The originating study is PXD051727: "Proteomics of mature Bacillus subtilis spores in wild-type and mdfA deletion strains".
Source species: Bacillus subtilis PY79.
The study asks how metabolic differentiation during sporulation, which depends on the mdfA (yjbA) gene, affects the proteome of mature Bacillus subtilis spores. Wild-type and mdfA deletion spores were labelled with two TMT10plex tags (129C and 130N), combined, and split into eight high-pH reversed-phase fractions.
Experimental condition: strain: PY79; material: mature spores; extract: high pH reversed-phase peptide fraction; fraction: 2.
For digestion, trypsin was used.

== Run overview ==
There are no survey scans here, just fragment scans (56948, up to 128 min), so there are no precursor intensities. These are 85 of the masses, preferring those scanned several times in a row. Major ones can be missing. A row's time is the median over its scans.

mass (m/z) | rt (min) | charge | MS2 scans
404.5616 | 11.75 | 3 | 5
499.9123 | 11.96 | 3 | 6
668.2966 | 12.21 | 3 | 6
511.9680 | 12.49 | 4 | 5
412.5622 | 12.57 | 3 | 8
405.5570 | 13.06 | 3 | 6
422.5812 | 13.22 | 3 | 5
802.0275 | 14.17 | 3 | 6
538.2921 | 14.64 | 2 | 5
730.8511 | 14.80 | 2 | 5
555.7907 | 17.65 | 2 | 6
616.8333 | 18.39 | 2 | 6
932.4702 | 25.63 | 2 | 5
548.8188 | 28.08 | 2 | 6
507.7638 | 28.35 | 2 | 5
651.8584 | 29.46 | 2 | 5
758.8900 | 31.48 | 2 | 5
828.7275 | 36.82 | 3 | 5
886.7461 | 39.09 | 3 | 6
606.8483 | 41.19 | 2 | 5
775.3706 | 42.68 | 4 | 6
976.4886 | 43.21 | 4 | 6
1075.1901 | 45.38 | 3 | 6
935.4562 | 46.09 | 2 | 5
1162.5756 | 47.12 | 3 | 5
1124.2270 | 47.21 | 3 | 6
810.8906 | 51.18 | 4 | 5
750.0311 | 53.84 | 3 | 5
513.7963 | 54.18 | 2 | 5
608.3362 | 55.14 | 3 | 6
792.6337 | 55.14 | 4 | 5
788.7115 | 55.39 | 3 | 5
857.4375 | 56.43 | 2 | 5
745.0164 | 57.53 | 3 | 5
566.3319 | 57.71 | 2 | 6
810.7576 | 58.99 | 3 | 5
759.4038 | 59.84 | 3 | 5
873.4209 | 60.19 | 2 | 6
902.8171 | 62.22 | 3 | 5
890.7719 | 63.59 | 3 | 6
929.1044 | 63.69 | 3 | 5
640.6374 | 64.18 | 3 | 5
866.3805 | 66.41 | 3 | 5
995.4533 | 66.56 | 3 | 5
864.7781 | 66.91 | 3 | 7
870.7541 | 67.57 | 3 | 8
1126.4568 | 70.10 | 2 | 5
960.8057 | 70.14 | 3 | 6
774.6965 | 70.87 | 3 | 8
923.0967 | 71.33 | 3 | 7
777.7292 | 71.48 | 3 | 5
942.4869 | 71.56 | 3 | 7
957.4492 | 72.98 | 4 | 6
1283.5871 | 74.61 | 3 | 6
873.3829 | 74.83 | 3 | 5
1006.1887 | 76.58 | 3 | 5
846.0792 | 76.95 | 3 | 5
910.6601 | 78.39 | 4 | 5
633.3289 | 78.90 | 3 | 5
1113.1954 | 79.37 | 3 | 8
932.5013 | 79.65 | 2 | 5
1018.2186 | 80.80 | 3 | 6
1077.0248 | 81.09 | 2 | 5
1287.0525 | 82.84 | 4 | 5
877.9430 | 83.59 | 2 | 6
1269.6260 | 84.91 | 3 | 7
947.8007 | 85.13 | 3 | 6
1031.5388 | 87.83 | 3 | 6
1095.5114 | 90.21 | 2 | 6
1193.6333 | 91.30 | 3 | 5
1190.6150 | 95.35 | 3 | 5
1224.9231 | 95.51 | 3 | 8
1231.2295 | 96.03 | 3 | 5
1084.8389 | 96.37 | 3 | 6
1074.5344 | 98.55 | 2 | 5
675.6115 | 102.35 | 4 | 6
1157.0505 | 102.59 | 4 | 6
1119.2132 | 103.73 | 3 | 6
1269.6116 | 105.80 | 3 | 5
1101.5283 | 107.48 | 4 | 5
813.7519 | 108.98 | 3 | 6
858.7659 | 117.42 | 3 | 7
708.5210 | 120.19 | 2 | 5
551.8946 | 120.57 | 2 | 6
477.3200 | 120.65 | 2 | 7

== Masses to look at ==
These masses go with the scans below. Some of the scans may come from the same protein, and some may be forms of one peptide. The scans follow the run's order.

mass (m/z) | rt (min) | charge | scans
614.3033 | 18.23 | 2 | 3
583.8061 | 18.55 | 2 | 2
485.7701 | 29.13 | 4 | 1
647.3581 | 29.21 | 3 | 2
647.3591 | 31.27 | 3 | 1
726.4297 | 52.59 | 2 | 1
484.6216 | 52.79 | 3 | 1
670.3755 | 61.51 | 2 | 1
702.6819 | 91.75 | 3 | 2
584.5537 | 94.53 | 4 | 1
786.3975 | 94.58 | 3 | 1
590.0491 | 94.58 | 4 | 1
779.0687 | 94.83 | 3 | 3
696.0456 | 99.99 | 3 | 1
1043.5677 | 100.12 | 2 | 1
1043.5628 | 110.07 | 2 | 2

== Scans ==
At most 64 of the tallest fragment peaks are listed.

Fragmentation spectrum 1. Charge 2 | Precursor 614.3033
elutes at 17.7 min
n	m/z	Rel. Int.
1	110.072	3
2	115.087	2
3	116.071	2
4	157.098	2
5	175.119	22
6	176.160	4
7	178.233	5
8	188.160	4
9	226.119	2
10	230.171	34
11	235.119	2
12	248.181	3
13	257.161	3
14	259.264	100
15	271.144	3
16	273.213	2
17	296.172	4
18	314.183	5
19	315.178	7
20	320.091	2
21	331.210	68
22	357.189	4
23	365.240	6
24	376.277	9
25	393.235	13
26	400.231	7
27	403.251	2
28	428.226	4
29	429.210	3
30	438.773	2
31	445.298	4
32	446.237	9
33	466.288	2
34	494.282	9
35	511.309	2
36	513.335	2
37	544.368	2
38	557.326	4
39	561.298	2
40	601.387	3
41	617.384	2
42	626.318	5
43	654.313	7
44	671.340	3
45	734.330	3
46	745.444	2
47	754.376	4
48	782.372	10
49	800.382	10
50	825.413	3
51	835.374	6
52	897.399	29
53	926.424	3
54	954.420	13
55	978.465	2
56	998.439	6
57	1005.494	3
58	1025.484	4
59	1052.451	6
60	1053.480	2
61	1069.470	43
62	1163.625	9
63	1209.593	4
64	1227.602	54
Peak labels:
331.210  y3
1227.602  precursor
230.171  tag ion
897.399  b5
175.119  y1
393.235  b1
954.420  b6
782.372  b4
494.282  b2
446.237  y4
654.313  b3
365.240  a1
835.374  y7
314.183  y3-NH3
626.318  a3
754.376  a4
428.226  y4-H2O
429.210  y4-NH3
257.161  y2-NH3
734.330  y6
926.424  a6
466.288  a2
1053.480  b7
First choice: [TMT6plex]-YTC[Carbamidomethyl]QN[Deamidated]GVR
Confidence: almost certain, 99%

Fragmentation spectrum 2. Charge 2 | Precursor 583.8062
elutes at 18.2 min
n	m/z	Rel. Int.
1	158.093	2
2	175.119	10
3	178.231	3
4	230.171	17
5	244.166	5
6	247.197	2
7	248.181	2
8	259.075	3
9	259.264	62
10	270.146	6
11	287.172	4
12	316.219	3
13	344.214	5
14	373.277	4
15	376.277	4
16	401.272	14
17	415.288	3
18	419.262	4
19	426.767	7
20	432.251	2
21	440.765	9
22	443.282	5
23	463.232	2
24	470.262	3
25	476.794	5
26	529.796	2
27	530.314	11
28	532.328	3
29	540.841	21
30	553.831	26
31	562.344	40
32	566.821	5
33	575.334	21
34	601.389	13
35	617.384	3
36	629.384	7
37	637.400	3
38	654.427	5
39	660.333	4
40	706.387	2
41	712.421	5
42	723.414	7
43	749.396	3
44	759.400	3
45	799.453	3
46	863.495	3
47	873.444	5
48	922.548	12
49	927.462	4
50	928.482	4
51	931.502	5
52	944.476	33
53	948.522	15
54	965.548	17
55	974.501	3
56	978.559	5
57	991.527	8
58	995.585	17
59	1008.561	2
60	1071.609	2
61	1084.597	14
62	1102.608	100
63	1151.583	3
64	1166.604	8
Peak labels:
230.171  tag ion
601.389  a4
530.314  b3
175.119  y1
1166.604  precursor
629.384  b4
344.214  b1
443.282  b2
712.421  b5-CH4SO
660.333  y6-CH4SO
759.400  y7-CH4SO
415.288  a2
799.453  b6-CH4SO
316.219  a1
158.093  y1-NH3
First choice: [TMT6plex]-NVSVM[Oxidation]SER
Confidence: highly likely, 90%

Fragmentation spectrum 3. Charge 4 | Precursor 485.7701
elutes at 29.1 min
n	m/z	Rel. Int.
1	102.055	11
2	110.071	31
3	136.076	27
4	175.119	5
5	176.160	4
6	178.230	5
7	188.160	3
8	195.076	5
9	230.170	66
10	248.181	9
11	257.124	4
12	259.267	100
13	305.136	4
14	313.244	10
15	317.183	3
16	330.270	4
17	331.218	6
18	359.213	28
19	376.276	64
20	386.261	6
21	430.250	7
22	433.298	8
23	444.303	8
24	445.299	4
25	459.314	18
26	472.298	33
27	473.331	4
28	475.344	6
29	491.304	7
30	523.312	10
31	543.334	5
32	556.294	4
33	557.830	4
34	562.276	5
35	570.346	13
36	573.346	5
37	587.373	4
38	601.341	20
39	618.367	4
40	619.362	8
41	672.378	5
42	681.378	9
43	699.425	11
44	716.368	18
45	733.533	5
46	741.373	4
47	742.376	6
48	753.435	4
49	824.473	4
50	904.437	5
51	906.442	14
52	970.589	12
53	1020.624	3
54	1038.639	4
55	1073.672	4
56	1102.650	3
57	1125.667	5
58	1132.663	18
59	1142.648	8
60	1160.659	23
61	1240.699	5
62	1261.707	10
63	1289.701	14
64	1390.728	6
Peak labels:
230.170  tag ion
376.276  y1
472.298  b2
359.213  b1
1160.659  b6
601.341  b3
459.314  y2-CH4SO
1132.663  a6
716.368  b4
1289.701  b7
102.055  E immonium
523.312  y2
1261.707  a7
1142.648  b6-H2O
444.303  a2
331.218  a1
573.346  a3
1073.672  y5-CH4SO
587.373  y3-CH4SO
First choice: [TMT6plex]-ELEN[Deamidated]SK[TMT6plex]EQM[Oxidation]K[TMT6plex]
Confidence: almost certain, 99%

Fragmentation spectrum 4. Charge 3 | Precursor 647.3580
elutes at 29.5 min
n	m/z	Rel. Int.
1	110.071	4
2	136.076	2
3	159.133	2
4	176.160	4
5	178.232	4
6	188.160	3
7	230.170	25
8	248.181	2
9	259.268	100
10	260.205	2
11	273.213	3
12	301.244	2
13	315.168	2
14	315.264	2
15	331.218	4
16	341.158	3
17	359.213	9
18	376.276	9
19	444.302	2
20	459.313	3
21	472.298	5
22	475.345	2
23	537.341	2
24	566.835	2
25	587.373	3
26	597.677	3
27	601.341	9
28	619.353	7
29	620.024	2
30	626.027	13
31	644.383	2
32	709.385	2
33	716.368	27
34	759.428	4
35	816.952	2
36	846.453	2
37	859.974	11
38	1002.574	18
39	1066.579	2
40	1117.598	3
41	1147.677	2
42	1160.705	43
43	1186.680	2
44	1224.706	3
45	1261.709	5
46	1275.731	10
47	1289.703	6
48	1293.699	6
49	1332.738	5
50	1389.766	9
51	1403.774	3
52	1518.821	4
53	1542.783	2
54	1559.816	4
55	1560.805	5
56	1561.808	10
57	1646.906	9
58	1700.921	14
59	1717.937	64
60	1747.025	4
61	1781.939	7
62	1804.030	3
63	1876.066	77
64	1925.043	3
Same neutral mass as scan 3, in a different charge state and at about the same time. The peaks in common include that scan's b1, b2, b3, b4, b7 and y1.
Peak labels:
1160.705  y6-CH4SO
716.368  b4
230.170  tag ion
626.027  precursor-CH4SO^3
1275.731  y7-CH4SO
376.276  y1
359.213  b1
601.341  b3
1289.703  b7
1261.709  a7
472.298  b2
331.218  a1
1224.706  y6
587.373  y3-CH4SO
459.313  y2-CH4SO
709.385  b8^2
444.302  a2
First choice: [TMT6plex]-ELEN[Deamidated]SK[TMT6plex]EQM[Oxidation]K[TMT6plex]
Confidence: more likely than not, 80%
Close rivals: anything else, less likely, 20%

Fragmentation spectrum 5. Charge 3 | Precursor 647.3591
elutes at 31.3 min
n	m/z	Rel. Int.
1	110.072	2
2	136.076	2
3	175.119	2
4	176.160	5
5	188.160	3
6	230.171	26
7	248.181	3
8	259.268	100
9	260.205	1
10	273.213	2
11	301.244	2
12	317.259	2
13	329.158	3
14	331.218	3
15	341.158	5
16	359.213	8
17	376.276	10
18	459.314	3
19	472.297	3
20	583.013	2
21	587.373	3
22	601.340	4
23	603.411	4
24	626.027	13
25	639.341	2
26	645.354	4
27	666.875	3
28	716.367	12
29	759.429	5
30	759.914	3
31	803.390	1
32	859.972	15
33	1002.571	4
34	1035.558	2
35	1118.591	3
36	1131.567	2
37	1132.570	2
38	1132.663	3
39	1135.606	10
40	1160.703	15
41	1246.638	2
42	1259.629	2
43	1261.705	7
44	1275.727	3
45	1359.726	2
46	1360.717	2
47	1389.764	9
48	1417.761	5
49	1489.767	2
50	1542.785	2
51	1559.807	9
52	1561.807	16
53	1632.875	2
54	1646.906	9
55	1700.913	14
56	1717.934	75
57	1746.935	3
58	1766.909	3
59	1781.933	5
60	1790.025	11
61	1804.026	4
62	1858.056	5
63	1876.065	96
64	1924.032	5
The same neutral mass as scan 3, at another charge, but 2 min later. Shared peaks include scan 3's b1, b2, b3, b4 and y1.
Peak labels:
230.171  tag ion
1160.703  y6-CH4SO
626.027  precursor-CH4SO^3
716.367  b4
376.276  y1
1389.764  a8
359.213  b1
1417.761  b8
601.340  b3
645.354  b7^2
1275.727  y7-CH4SO
459.314  y2-CH4SO
331.218  a1
587.373  y3-CH4SO
472.297  b2
First choice: [TMT6plex]-ELEN[Deamidated]SK[TMT6plex]EQM[Oxidation]K[TMT6plex]
Confidence: highly likely, 90%

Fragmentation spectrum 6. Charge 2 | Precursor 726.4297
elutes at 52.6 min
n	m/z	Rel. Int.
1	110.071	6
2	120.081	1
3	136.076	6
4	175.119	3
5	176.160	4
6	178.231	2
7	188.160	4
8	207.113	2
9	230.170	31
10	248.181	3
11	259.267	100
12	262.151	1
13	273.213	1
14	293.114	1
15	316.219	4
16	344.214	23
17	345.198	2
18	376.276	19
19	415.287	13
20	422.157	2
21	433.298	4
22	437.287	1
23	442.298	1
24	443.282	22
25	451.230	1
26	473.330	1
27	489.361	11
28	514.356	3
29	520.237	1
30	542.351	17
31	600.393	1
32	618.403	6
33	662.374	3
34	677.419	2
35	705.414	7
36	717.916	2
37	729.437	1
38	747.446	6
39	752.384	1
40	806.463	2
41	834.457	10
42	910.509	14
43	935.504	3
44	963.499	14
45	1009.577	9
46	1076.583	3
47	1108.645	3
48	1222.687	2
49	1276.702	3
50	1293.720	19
Peak labels:
230.170  tag ion
344.214  b1
443.282  b2
376.276  y1
542.351  b3
910.509  y5
963.499  b6
415.287  a2
489.361  y2
834.457  b5
1009.577  y6
705.414  b4
136.076  Y immonium
747.446  y4
618.403  y3
316.219  a1
1076.583  b7
1108.645  y7
514.356  a3
935.504  a6
717.916  precursor-NH3^2
677.419  a4
806.463  a5
422.157  internal YEE
293.114  internal YE
600.393  y3-H2O
729.437  y4-H2O
First choice: [TMT6plex]-NVVYEEIK[TMT6plex]
Confidence: almost certain, 99%

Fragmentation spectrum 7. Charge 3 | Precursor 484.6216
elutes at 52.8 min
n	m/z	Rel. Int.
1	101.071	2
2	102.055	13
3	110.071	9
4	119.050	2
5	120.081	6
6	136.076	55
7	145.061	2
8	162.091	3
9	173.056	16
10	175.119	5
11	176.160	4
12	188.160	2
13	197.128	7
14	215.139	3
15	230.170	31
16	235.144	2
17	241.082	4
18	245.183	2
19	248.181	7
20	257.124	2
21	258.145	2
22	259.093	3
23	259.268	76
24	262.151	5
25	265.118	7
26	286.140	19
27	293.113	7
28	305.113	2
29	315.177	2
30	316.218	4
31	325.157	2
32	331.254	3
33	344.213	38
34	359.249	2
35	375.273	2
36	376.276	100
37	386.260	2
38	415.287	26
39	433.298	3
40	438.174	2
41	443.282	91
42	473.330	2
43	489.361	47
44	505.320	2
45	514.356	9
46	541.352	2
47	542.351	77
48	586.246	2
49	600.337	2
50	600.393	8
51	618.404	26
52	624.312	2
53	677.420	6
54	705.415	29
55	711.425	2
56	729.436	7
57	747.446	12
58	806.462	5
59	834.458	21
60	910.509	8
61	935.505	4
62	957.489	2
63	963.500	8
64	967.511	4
Same neutral mass as scan 6, in a different charge state and at about the same time. Shared peaks include scan 6's b4, b5, b6, y1, y2, y3, y4 and y5.
Peak labels:
376.276  y1
443.282  b2
542.351  b3
136.076  Y immonium
489.361  y2
344.213  b1
230.170  tag ion
705.415  b4
618.404  y3
415.287  a2
834.458  b5
102.055  E immonium
747.446  y4
514.356  a3
600.393  y3-H2O
963.500  b6
910.509  y5
729.436  y4-H2O
265.118  internal YE-CO
293.113  internal YE
677.420  a4
806.462  a5
241.082  internal EE-H2O
935.505  a6
316.218  a1
259.093  internal EE
359.249  y1-NH3
245.183  y2^2
First choice: [TMT6plex]-NVVYEEIK[TMT6plex]
Confidence: almost certain, 99%

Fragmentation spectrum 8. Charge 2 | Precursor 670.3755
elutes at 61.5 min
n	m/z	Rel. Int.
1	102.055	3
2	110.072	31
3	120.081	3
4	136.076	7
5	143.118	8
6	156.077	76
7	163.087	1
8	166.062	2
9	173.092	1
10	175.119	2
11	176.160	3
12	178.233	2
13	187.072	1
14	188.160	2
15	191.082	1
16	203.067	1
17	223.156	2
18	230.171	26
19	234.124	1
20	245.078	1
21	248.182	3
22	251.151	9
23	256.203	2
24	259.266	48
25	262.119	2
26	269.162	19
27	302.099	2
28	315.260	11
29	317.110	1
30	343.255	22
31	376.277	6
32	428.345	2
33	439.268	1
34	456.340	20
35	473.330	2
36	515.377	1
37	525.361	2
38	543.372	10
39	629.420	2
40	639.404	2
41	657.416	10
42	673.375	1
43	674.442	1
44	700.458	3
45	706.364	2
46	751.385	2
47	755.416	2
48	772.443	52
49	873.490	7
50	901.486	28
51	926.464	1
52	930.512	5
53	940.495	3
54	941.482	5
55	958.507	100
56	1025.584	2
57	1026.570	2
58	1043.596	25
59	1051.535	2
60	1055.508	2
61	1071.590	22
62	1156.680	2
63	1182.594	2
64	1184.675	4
Peak labels:
958.507  b7
156.077  y1
772.443  b5
110.072  H immonium
901.486  b6
230.171  tag ion
1043.596  a8
343.255  b1
1071.590  b8
456.340  b2
269.162  y2
315.260  a1
657.416  b4
543.372  b3
251.151  y2-H2O
873.490  a6
930.512  a7
941.482  b7-NH3
1184.675  b9
940.495  b7-H2O
102.055  E immonium
428.345  a2
755.416  b5-NH3
525.361  b3-H2O
302.099  internal DEG
629.420  a4
1156.680  a9
639.404  b4-H2O
187.072  internal EG
515.377  a3
439.268  y4
317.110  internal SND
245.078  internal DE
First choice: [TMT6plex]-ILSNDEGILH
Confidence: almost certain, 99%

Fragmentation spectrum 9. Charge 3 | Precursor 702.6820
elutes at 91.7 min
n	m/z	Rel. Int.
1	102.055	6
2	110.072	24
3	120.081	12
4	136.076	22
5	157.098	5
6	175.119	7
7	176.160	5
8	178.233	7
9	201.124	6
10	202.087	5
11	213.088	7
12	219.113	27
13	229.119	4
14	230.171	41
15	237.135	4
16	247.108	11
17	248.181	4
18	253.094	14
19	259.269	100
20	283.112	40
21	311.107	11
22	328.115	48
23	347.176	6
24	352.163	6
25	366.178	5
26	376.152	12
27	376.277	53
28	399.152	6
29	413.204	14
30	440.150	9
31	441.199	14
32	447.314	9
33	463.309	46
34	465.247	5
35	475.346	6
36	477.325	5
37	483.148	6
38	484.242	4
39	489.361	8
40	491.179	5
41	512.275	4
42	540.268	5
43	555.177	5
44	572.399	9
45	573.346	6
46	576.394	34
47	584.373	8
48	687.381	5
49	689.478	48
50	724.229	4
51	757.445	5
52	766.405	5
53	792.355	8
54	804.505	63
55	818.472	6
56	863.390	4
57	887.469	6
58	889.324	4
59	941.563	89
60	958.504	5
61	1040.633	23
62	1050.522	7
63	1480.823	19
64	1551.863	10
Peak labels:
941.563  y6
804.505  y5
376.277  y1
689.478  y4
328.115  internal PDD
463.309  y2
230.171  tag ion
283.112  a2
576.394  y3
110.072  H immonium
1040.633  y7
136.076  Y immonium
1480.823  y11
441.199  internal PDDI
253.094  internal HD
376.152  b3-CH4SO
311.107  b2
247.108  b2-CH4SO
1551.863  y12
440.150  b3
213.088  internal PD
352.163  internal VHD
102.055  E immonium
201.124  internal LS
399.152  internal DAPD
540.268  internal PDDIV
366.178  internal HDL
491.179  b4-CH4SO
465.247  internal DIVH
555.177  b4
229.119  internal DI
237.135  internal VH
889.324  b8-CH4SO
First choice: M[Oxidation]YEDAPDDIVHDLLSK[TMT6plex]
Confidence: almost certain, 99%

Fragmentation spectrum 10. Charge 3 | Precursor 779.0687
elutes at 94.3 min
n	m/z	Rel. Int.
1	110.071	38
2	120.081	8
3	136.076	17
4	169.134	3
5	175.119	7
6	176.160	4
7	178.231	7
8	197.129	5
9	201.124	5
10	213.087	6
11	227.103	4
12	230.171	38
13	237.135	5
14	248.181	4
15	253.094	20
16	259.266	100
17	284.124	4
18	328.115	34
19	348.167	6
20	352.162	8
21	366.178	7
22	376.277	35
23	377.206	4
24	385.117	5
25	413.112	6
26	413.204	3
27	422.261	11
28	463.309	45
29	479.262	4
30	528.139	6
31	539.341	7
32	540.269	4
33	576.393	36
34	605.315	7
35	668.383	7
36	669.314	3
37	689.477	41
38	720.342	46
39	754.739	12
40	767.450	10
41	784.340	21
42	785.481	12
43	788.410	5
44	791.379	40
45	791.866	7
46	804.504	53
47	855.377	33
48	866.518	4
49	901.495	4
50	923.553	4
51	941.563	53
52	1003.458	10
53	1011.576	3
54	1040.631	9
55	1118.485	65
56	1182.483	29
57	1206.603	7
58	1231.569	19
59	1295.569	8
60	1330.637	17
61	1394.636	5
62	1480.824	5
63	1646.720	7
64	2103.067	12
Relative to scan 9, the neutral mass is about 229.16 Da heavier. Shared peaks include that scan's y1, y2, y3, y4, y5, y6, y7 and y11. Shifted by that mass: scan 9's b2 to 540.269, b3 to 669.314, b4 to 784.340.
Peak labels:
1118.485  b8-CH4SO
804.504  y5
941.563  y6
720.342  b4-CH4SO
463.309  y2
689.477  y4
791.379  b5-CH4SO
110.071  H immonium
230.171  tag ion
576.393  y3
376.277  y1
328.115  internal PDD
855.377  b5
1182.483  b8
784.340  b4
253.094  internal HD
1231.569  b9-CH4SO
1330.637  b10-CH4SO
136.076  Y immonium
1003.458  b7-CH4SO
1040.631  y7
1295.569  b9
352.162  internal VHD
605.315  b3-CH4SO
366.178  internal HDL
1646.720  b12
213.087  internal PD
1480.824  y11
1394.636  b10
237.135  internal VH
201.124  internal LS
284.124  internal DAP
923.553  y6-H2O
479.262  internal HDLL
540.269  b2
377.206  b1
669.314  b3
First choice: [TMT6plex]-M[Oxidation]YEDAPDDIVHDLLSK[TMT6plex]
Confidence: almost certain, 99%

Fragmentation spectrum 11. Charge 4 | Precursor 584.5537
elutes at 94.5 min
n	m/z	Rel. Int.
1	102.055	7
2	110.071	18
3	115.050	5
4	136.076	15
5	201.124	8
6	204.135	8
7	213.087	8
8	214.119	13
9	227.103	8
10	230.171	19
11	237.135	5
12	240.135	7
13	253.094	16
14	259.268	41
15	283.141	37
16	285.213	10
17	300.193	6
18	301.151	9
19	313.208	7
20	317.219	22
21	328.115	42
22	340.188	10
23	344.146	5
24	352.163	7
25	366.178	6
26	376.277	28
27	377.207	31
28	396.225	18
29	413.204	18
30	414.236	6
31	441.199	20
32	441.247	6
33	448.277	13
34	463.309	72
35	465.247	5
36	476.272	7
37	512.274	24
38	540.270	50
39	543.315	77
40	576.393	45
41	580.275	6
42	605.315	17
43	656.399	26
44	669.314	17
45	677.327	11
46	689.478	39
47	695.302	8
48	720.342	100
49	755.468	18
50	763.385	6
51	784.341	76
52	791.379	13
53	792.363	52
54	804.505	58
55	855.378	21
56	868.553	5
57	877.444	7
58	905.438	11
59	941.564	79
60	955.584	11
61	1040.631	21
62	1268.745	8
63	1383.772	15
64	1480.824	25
The same neutral mass as scan 10, in a different charge state and at about the same time. The peaks in common include scan 10's y1, y2, y3, y4, y5, y6, y7 and y11.
Peak labels:
720.342  b4-CH4SO
941.564  y6
784.341  b4
463.309  y2
804.505  y5
540.270  b2
576.393  y3
328.115  internal PDD
689.478  y4
377.207  b1
376.277  y1
1480.824  y11
512.274  a2
855.378  b5
1040.631  y7
441.199  internal PDDI
230.171  tag ion
110.071  H immonium
669.314  b3
605.315  b3-CH4SO
253.094  internal HD
1383.772  y10
136.076  Y immonium
791.379  b5-CH4SO
677.327  internal PDDIVH
201.124  internal LS
213.087  internal PD
1268.745  y9
102.055  E immonium
476.272  b2-CH4SO
352.163  internal VHD
366.178  internal HDL
465.247  internal DIVH
344.146  internal DDI
237.135  internal VH
First choice: [TMT6plex]-M[Oxidation]YEDAPDDIVHDLLSK[TMT6plex]
Confidence: almost certain, 99%

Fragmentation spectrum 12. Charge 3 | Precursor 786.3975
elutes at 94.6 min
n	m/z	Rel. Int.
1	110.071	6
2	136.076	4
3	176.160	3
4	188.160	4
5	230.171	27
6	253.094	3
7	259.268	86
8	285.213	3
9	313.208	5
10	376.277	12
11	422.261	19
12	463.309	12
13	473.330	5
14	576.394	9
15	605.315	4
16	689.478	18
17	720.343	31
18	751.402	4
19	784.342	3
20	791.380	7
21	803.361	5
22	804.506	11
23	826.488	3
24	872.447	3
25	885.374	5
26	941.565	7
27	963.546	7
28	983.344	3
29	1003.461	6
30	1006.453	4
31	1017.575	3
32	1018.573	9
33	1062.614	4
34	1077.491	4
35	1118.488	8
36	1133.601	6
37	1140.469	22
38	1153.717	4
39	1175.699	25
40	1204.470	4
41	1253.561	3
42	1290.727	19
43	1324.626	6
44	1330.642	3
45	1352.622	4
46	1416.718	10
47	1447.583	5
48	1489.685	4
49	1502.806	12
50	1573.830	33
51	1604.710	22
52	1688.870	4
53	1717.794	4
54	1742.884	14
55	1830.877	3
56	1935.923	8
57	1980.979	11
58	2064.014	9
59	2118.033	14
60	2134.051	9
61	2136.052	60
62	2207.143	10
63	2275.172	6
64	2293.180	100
Relative to scan 11, the neutral mass is about 21.98 Da heavier. Recurring here: that scan's b4, y1, y2, y3, y4, y5 and y6. Moved by the same mass: scan 11's y9 to 1290.727, y11 to 1502.806.
Peak labels:
720.343  b4-CH4SO
230.171  tag ion
1604.710  b12-CH4SO
1140.469  b8-CH4SO
1290.727  y9
689.478  y4
1502.806  y11
463.309  y2
376.277  y1
804.506  y5
1980.979  y15
576.394  y3
941.565  y6
791.380  b5-CH4SO
110.071  H immonium
1003.461  b7-CH4SO
1489.685  b11-CH4SO
605.315  b3-CH4SO
1688.870  y13
1153.717  y8
136.076  Y immonium
1204.470  b8
1352.622  b10-CH4SO
1717.794  b13-CH4SO
1253.561  b9-CH4SO
1830.877  b14-CH4SO
784.342  b4
First choice: [TMT6plex]-M[Oxidation]YEDAPDDIVHDLLSK[TMT6plex] plus a sodium ion in place of a proton (+21.982 Da), site not determined
Confidence: highly likely, 90%

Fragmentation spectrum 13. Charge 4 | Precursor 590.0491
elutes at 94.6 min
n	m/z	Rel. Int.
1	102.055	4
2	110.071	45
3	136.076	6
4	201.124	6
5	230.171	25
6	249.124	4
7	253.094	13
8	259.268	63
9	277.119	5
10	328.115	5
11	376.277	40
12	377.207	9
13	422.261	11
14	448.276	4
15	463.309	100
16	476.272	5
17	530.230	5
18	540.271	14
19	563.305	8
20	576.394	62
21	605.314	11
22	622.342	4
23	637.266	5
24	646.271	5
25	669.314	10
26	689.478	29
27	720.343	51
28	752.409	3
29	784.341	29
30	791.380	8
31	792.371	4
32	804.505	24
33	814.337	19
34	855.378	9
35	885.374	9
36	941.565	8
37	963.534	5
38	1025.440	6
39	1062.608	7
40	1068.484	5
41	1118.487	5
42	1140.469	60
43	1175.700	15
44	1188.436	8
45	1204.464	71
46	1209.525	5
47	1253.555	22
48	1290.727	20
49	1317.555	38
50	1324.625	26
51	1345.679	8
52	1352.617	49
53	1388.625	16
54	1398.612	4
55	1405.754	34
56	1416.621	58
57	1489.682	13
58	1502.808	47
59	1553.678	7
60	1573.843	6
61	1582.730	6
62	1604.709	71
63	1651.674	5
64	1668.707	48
Same neutral mass as scan 12, in a different charge state and at about the same time. Recurring here: that scan's y1, y2, y3, y4, y5, y6, y9 and y11.
Peak labels:
463.309  y2
1204.464  b8
1604.709  b12-CH4SO
576.394  y3
1140.469  b8-CH4SO
1416.621  b10
720.343  b4-CH4SO
1352.617  b10-CH4SO
1668.707  b12
1502.808  y11
110.071  H immonium
376.277  y1
1317.555  b9
1405.754  y10
689.478  y4
784.341  b4
230.171  tag ion
804.505  y5
1253.555  b9-CH4SO
1290.727  y9
1388.625  a10
540.271  b2
1489.682  b11-CH4SO
253.094  internal HD
605.314  b3-CH4SO
669.314  b3
855.378  b5
377.207  b1
791.380  b5-CH4SO
941.565  y6
1553.678  b11
201.124  internal LS
1573.843  y12
136.076  Y immonium
476.272  b2-CH4SO
1398.612  b10-H2O
102.055  E immonium
First choice: [TMT6plex]-M[Oxidation]YEDAPDDIVHDLLSK[TMT6plex], carrying a sodium ion in place of a proton (+21.982 Da) at an undetermined site
Confidence: highly likely, 90%

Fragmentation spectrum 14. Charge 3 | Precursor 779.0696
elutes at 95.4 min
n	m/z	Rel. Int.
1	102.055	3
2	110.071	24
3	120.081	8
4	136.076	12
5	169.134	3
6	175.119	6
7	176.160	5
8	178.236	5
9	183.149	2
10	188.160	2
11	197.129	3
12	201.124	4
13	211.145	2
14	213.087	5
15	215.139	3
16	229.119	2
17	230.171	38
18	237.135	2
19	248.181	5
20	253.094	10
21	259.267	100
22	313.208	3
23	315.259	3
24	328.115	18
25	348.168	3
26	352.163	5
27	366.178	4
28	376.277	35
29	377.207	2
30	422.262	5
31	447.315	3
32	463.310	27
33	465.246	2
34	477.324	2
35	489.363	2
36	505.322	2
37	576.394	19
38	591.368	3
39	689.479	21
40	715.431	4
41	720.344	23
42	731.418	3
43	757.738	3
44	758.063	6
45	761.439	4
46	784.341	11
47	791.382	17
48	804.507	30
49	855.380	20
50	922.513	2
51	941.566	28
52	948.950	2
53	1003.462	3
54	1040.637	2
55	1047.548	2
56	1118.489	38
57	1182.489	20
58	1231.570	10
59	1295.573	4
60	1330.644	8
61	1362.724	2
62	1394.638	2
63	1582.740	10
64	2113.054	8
Same neutral mass as scan 11, at another charge. The peaks in common include that scan's b5, y1, y2, y3, y4, y5, y6 and y7.
Peak labels:
1118.489  b8-CH4SO
230.171  tag ion
376.277  y1
804.507  y5
941.566  y6
463.310  y2
110.071  H immonium
720.344  b4-CH4SO
689.479  y4
1182.489  b8
855.380  b5
576.394  y3
328.115  internal PDD
791.382  b5-CH4SO
136.076  Y immonium
784.341  b4
1231.570  b9-CH4SO
1330.644  b10-CH4SO
352.163  internal VHD
366.178  internal HDL
1295.573  b9
1003.462  b7-CH4SO
102.055  E immonium
757.738  precursor-CH4SO^3
1040.637  y7
1394.638  b10
377.207  b1
465.246  internal DIVH
First choice: [TMT6plex]-M[Oxidation]YEDAPDDIVHDLLSK[TMT6plex]
Confidence: almost certain, 99%

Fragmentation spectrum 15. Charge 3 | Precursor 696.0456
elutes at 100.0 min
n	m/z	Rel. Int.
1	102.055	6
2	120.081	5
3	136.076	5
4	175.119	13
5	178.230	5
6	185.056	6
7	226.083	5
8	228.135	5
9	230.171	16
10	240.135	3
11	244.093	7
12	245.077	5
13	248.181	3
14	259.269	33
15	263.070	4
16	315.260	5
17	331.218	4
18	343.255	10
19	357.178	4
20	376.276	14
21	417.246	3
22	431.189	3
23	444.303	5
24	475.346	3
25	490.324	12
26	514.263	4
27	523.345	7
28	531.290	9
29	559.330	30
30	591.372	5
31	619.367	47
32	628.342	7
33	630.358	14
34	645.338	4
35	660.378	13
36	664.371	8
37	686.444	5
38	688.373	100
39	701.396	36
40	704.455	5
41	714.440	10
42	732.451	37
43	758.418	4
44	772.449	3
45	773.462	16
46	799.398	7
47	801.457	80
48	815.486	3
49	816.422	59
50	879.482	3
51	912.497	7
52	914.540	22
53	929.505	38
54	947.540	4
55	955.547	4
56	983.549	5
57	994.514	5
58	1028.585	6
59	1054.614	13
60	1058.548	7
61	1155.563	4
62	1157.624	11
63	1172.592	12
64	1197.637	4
Peak labels:
688.373  b4
801.457  b5
816.422  y7
929.505  y8
701.396  y6
559.330  b3
914.540  b6
230.171  tag ion
773.462  a5
630.358  y5
660.378  a4
175.119  y1
1172.592  y10
1157.624  b8
531.290  y4
799.398  y7-NH3
1058.548  y9
244.093  internal NE
1028.585  b7
102.055  E immonium
226.083  internal NE-H2O
228.135  internal IN
245.077  internal DE
444.303  b2
357.178  internal INE
514.263  y4-NH3
331.218  b1
1155.563  y10-NH3
417.246  y3
First choice: [TMT6plex]-TLDEIINELN[Deamidated]AVNLER
Confidence: almost certain, 99%

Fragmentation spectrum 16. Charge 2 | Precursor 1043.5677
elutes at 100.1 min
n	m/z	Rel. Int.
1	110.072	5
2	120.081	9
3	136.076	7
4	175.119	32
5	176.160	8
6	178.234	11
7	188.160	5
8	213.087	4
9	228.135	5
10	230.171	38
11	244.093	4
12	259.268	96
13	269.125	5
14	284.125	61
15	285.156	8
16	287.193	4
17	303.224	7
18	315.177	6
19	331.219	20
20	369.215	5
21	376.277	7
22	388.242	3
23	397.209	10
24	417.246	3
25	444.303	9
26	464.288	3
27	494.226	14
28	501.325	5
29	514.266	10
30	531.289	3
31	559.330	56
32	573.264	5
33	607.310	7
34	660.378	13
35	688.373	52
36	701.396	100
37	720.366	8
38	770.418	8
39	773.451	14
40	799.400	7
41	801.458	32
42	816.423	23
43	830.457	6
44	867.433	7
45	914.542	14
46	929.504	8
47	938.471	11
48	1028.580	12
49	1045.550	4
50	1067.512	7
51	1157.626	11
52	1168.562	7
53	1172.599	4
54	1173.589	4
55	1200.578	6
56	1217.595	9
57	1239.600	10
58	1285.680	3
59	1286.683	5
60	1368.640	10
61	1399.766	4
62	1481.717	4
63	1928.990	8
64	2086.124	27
The same neutral mass as scan 15, at another charge and at about the same time. Recurring here: that scan's b8, y1, y3, y4, y6, y7, y8 and y10.
Peak labels:
701.396  y6
559.330  b3
688.373  b4
230.171  tag ion
801.458  b5
175.119  y1
2086.124  precursor
816.423  y7
331.219  b1
914.542  b6
660.378  a4
1028.580  b7
1157.626  b8
514.266  y4-NH3
444.303  b2
929.504  y8
285.156  internal AVN
303.224  a1
799.400  y7-NH3
228.135  internal IN
1286.683  y11 M+1
244.093  internal NE
1172.599  y10
1285.680  y11
417.246  y3
531.289  y4
First choice: [TMT6plex]-TLDEIINELN[Deamidated]AVNLER
Confidence: almost certain, 99%

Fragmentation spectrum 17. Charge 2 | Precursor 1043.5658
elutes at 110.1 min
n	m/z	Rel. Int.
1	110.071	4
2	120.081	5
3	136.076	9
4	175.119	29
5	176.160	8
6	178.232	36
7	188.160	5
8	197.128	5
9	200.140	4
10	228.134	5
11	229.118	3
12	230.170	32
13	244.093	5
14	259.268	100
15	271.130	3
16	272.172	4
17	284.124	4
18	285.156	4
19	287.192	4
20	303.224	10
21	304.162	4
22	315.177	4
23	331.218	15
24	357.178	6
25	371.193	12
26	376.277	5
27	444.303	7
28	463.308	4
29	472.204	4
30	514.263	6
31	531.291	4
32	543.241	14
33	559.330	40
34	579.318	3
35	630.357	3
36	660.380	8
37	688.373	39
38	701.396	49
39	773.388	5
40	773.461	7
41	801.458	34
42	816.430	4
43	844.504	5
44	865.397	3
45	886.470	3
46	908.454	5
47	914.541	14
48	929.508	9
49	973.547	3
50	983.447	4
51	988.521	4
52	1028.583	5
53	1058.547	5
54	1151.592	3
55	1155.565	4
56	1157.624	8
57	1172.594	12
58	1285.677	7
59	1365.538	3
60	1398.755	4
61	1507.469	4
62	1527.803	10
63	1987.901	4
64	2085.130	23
The same neutral mass as scan 15, at another charge, but 10 min later. Shared peaks include that scan's y1, y4, y5, y6, y7, y8, y9 and y10.
Peak labels:
701.396  y6
559.330  b3
688.373  b4
801.458  b5
230.170  tag ion
175.119  y1
331.218  b1
914.541  b6
1172.594  y10
1527.803  y13
303.224  a1
929.508  y8
1157.624  b8
660.380  a4
1285.677  y11
773.461  a5
444.303  b2
514.263  y4-NH3
357.178  internal INE
244.093  internal NE
1058.547  y9
228.134  internal IN
1028.583  b7
1155.565  y10-NH3
1398.755  y12
285.156  internal AVN
816.430  y7
304.162  y2
472.204  internal NELN[Deamidated]
200.140  internal IN-CO
531.291  y4
229.118  internal LD
630.357  y5
First choice: [TMT6plex]-TLDEIINELN[Deamidated]AVNLER
Confidence: almost certain, 99%

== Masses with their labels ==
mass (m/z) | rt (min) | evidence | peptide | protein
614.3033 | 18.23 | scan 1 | [TMT6plex]-YTC[Carbamidomethyl]QN[Deamidated]GVR | ymxG
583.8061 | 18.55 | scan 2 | [TMT6plex]-NVSVM[Oxidation]SER | yqxD
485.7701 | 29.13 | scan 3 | [TMT6plex]-ELEN[Deamidated]SK[TMT6plex]EQM[Oxidation]K[TMT6plex] | ymxG
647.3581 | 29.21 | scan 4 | [TMT6plex]-ELEN[Deamidated]SK[TMT6plex]EQM[Oxidation]K[TMT6plex] (uncertain) | ymxG, if the peptide is right
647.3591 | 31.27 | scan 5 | [TMT6plex]-ELEN[Deamidated]SK[TMT6plex]EQM[Oxidation]K[TMT6plex] | ymxG
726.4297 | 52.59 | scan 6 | [TMT6plex]-NVVYEEIK[TMT6plex] | ymxG
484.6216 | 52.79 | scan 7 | [TMT6plex]-NVVYEEIK[TMT6plex] | ymxG
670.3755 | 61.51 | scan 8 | [TMT6plex]-ILSNDEGILH | yqxD
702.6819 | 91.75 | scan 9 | M[Oxidation]YEDAPDDIVHDLLSK[TMT6plex] | ymxG
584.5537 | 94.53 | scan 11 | [TMT6plex]-M[Oxidation]YEDAPDDIVHDLLSK[TMT6plex] | ymxG
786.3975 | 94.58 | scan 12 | [TMT6plex]-M[Oxidation]YEDAPDDIVHDLLSK[TMT6plex] and a sodium ion in place of a proton (+21.982 Da), position not fixed by the fragments | ymxG
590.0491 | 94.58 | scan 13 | [TMT6plex]-M[Oxidation]YEDAPDDIVHDLLSK[TMT6plex] plus a sodium ion in place of a proton (+21.982 Da), site not determined | ymxG
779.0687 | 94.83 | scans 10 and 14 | [TMT6plex]-M[Oxidation]YEDAPDDIVHDLLSK[TMT6plex] | ymxG
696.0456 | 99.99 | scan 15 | [TMT6plex]-TLDEIINELN[Deamidated]AVNLER | ymxG
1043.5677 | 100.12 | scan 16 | [TMT6plex]-TLDEIINELN[Deamidated]AVNLER | ymxG
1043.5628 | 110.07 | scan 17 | [TMT6plex]-TLDEIINELN[Deamidated]AVNLER | ymxG

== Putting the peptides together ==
- Scans 1, 3, 5, 6, 7, 9, 10, 11, 12, 13, 14, 15, 16 and 17: 5 peptides of Uncharacterized zinc protease YmxG (ymxG, Q04805). These scans cover residues 5-12, 121-144, 330-339 and 368-383 of its 409 residues. Scan 4 may belong here too.
- Scans 2 and 8: 2 peptides of UPF0178 protein YqxD (yqxD, P17868). These scans cover residues 98-105 and 155-164 of its 164 residues.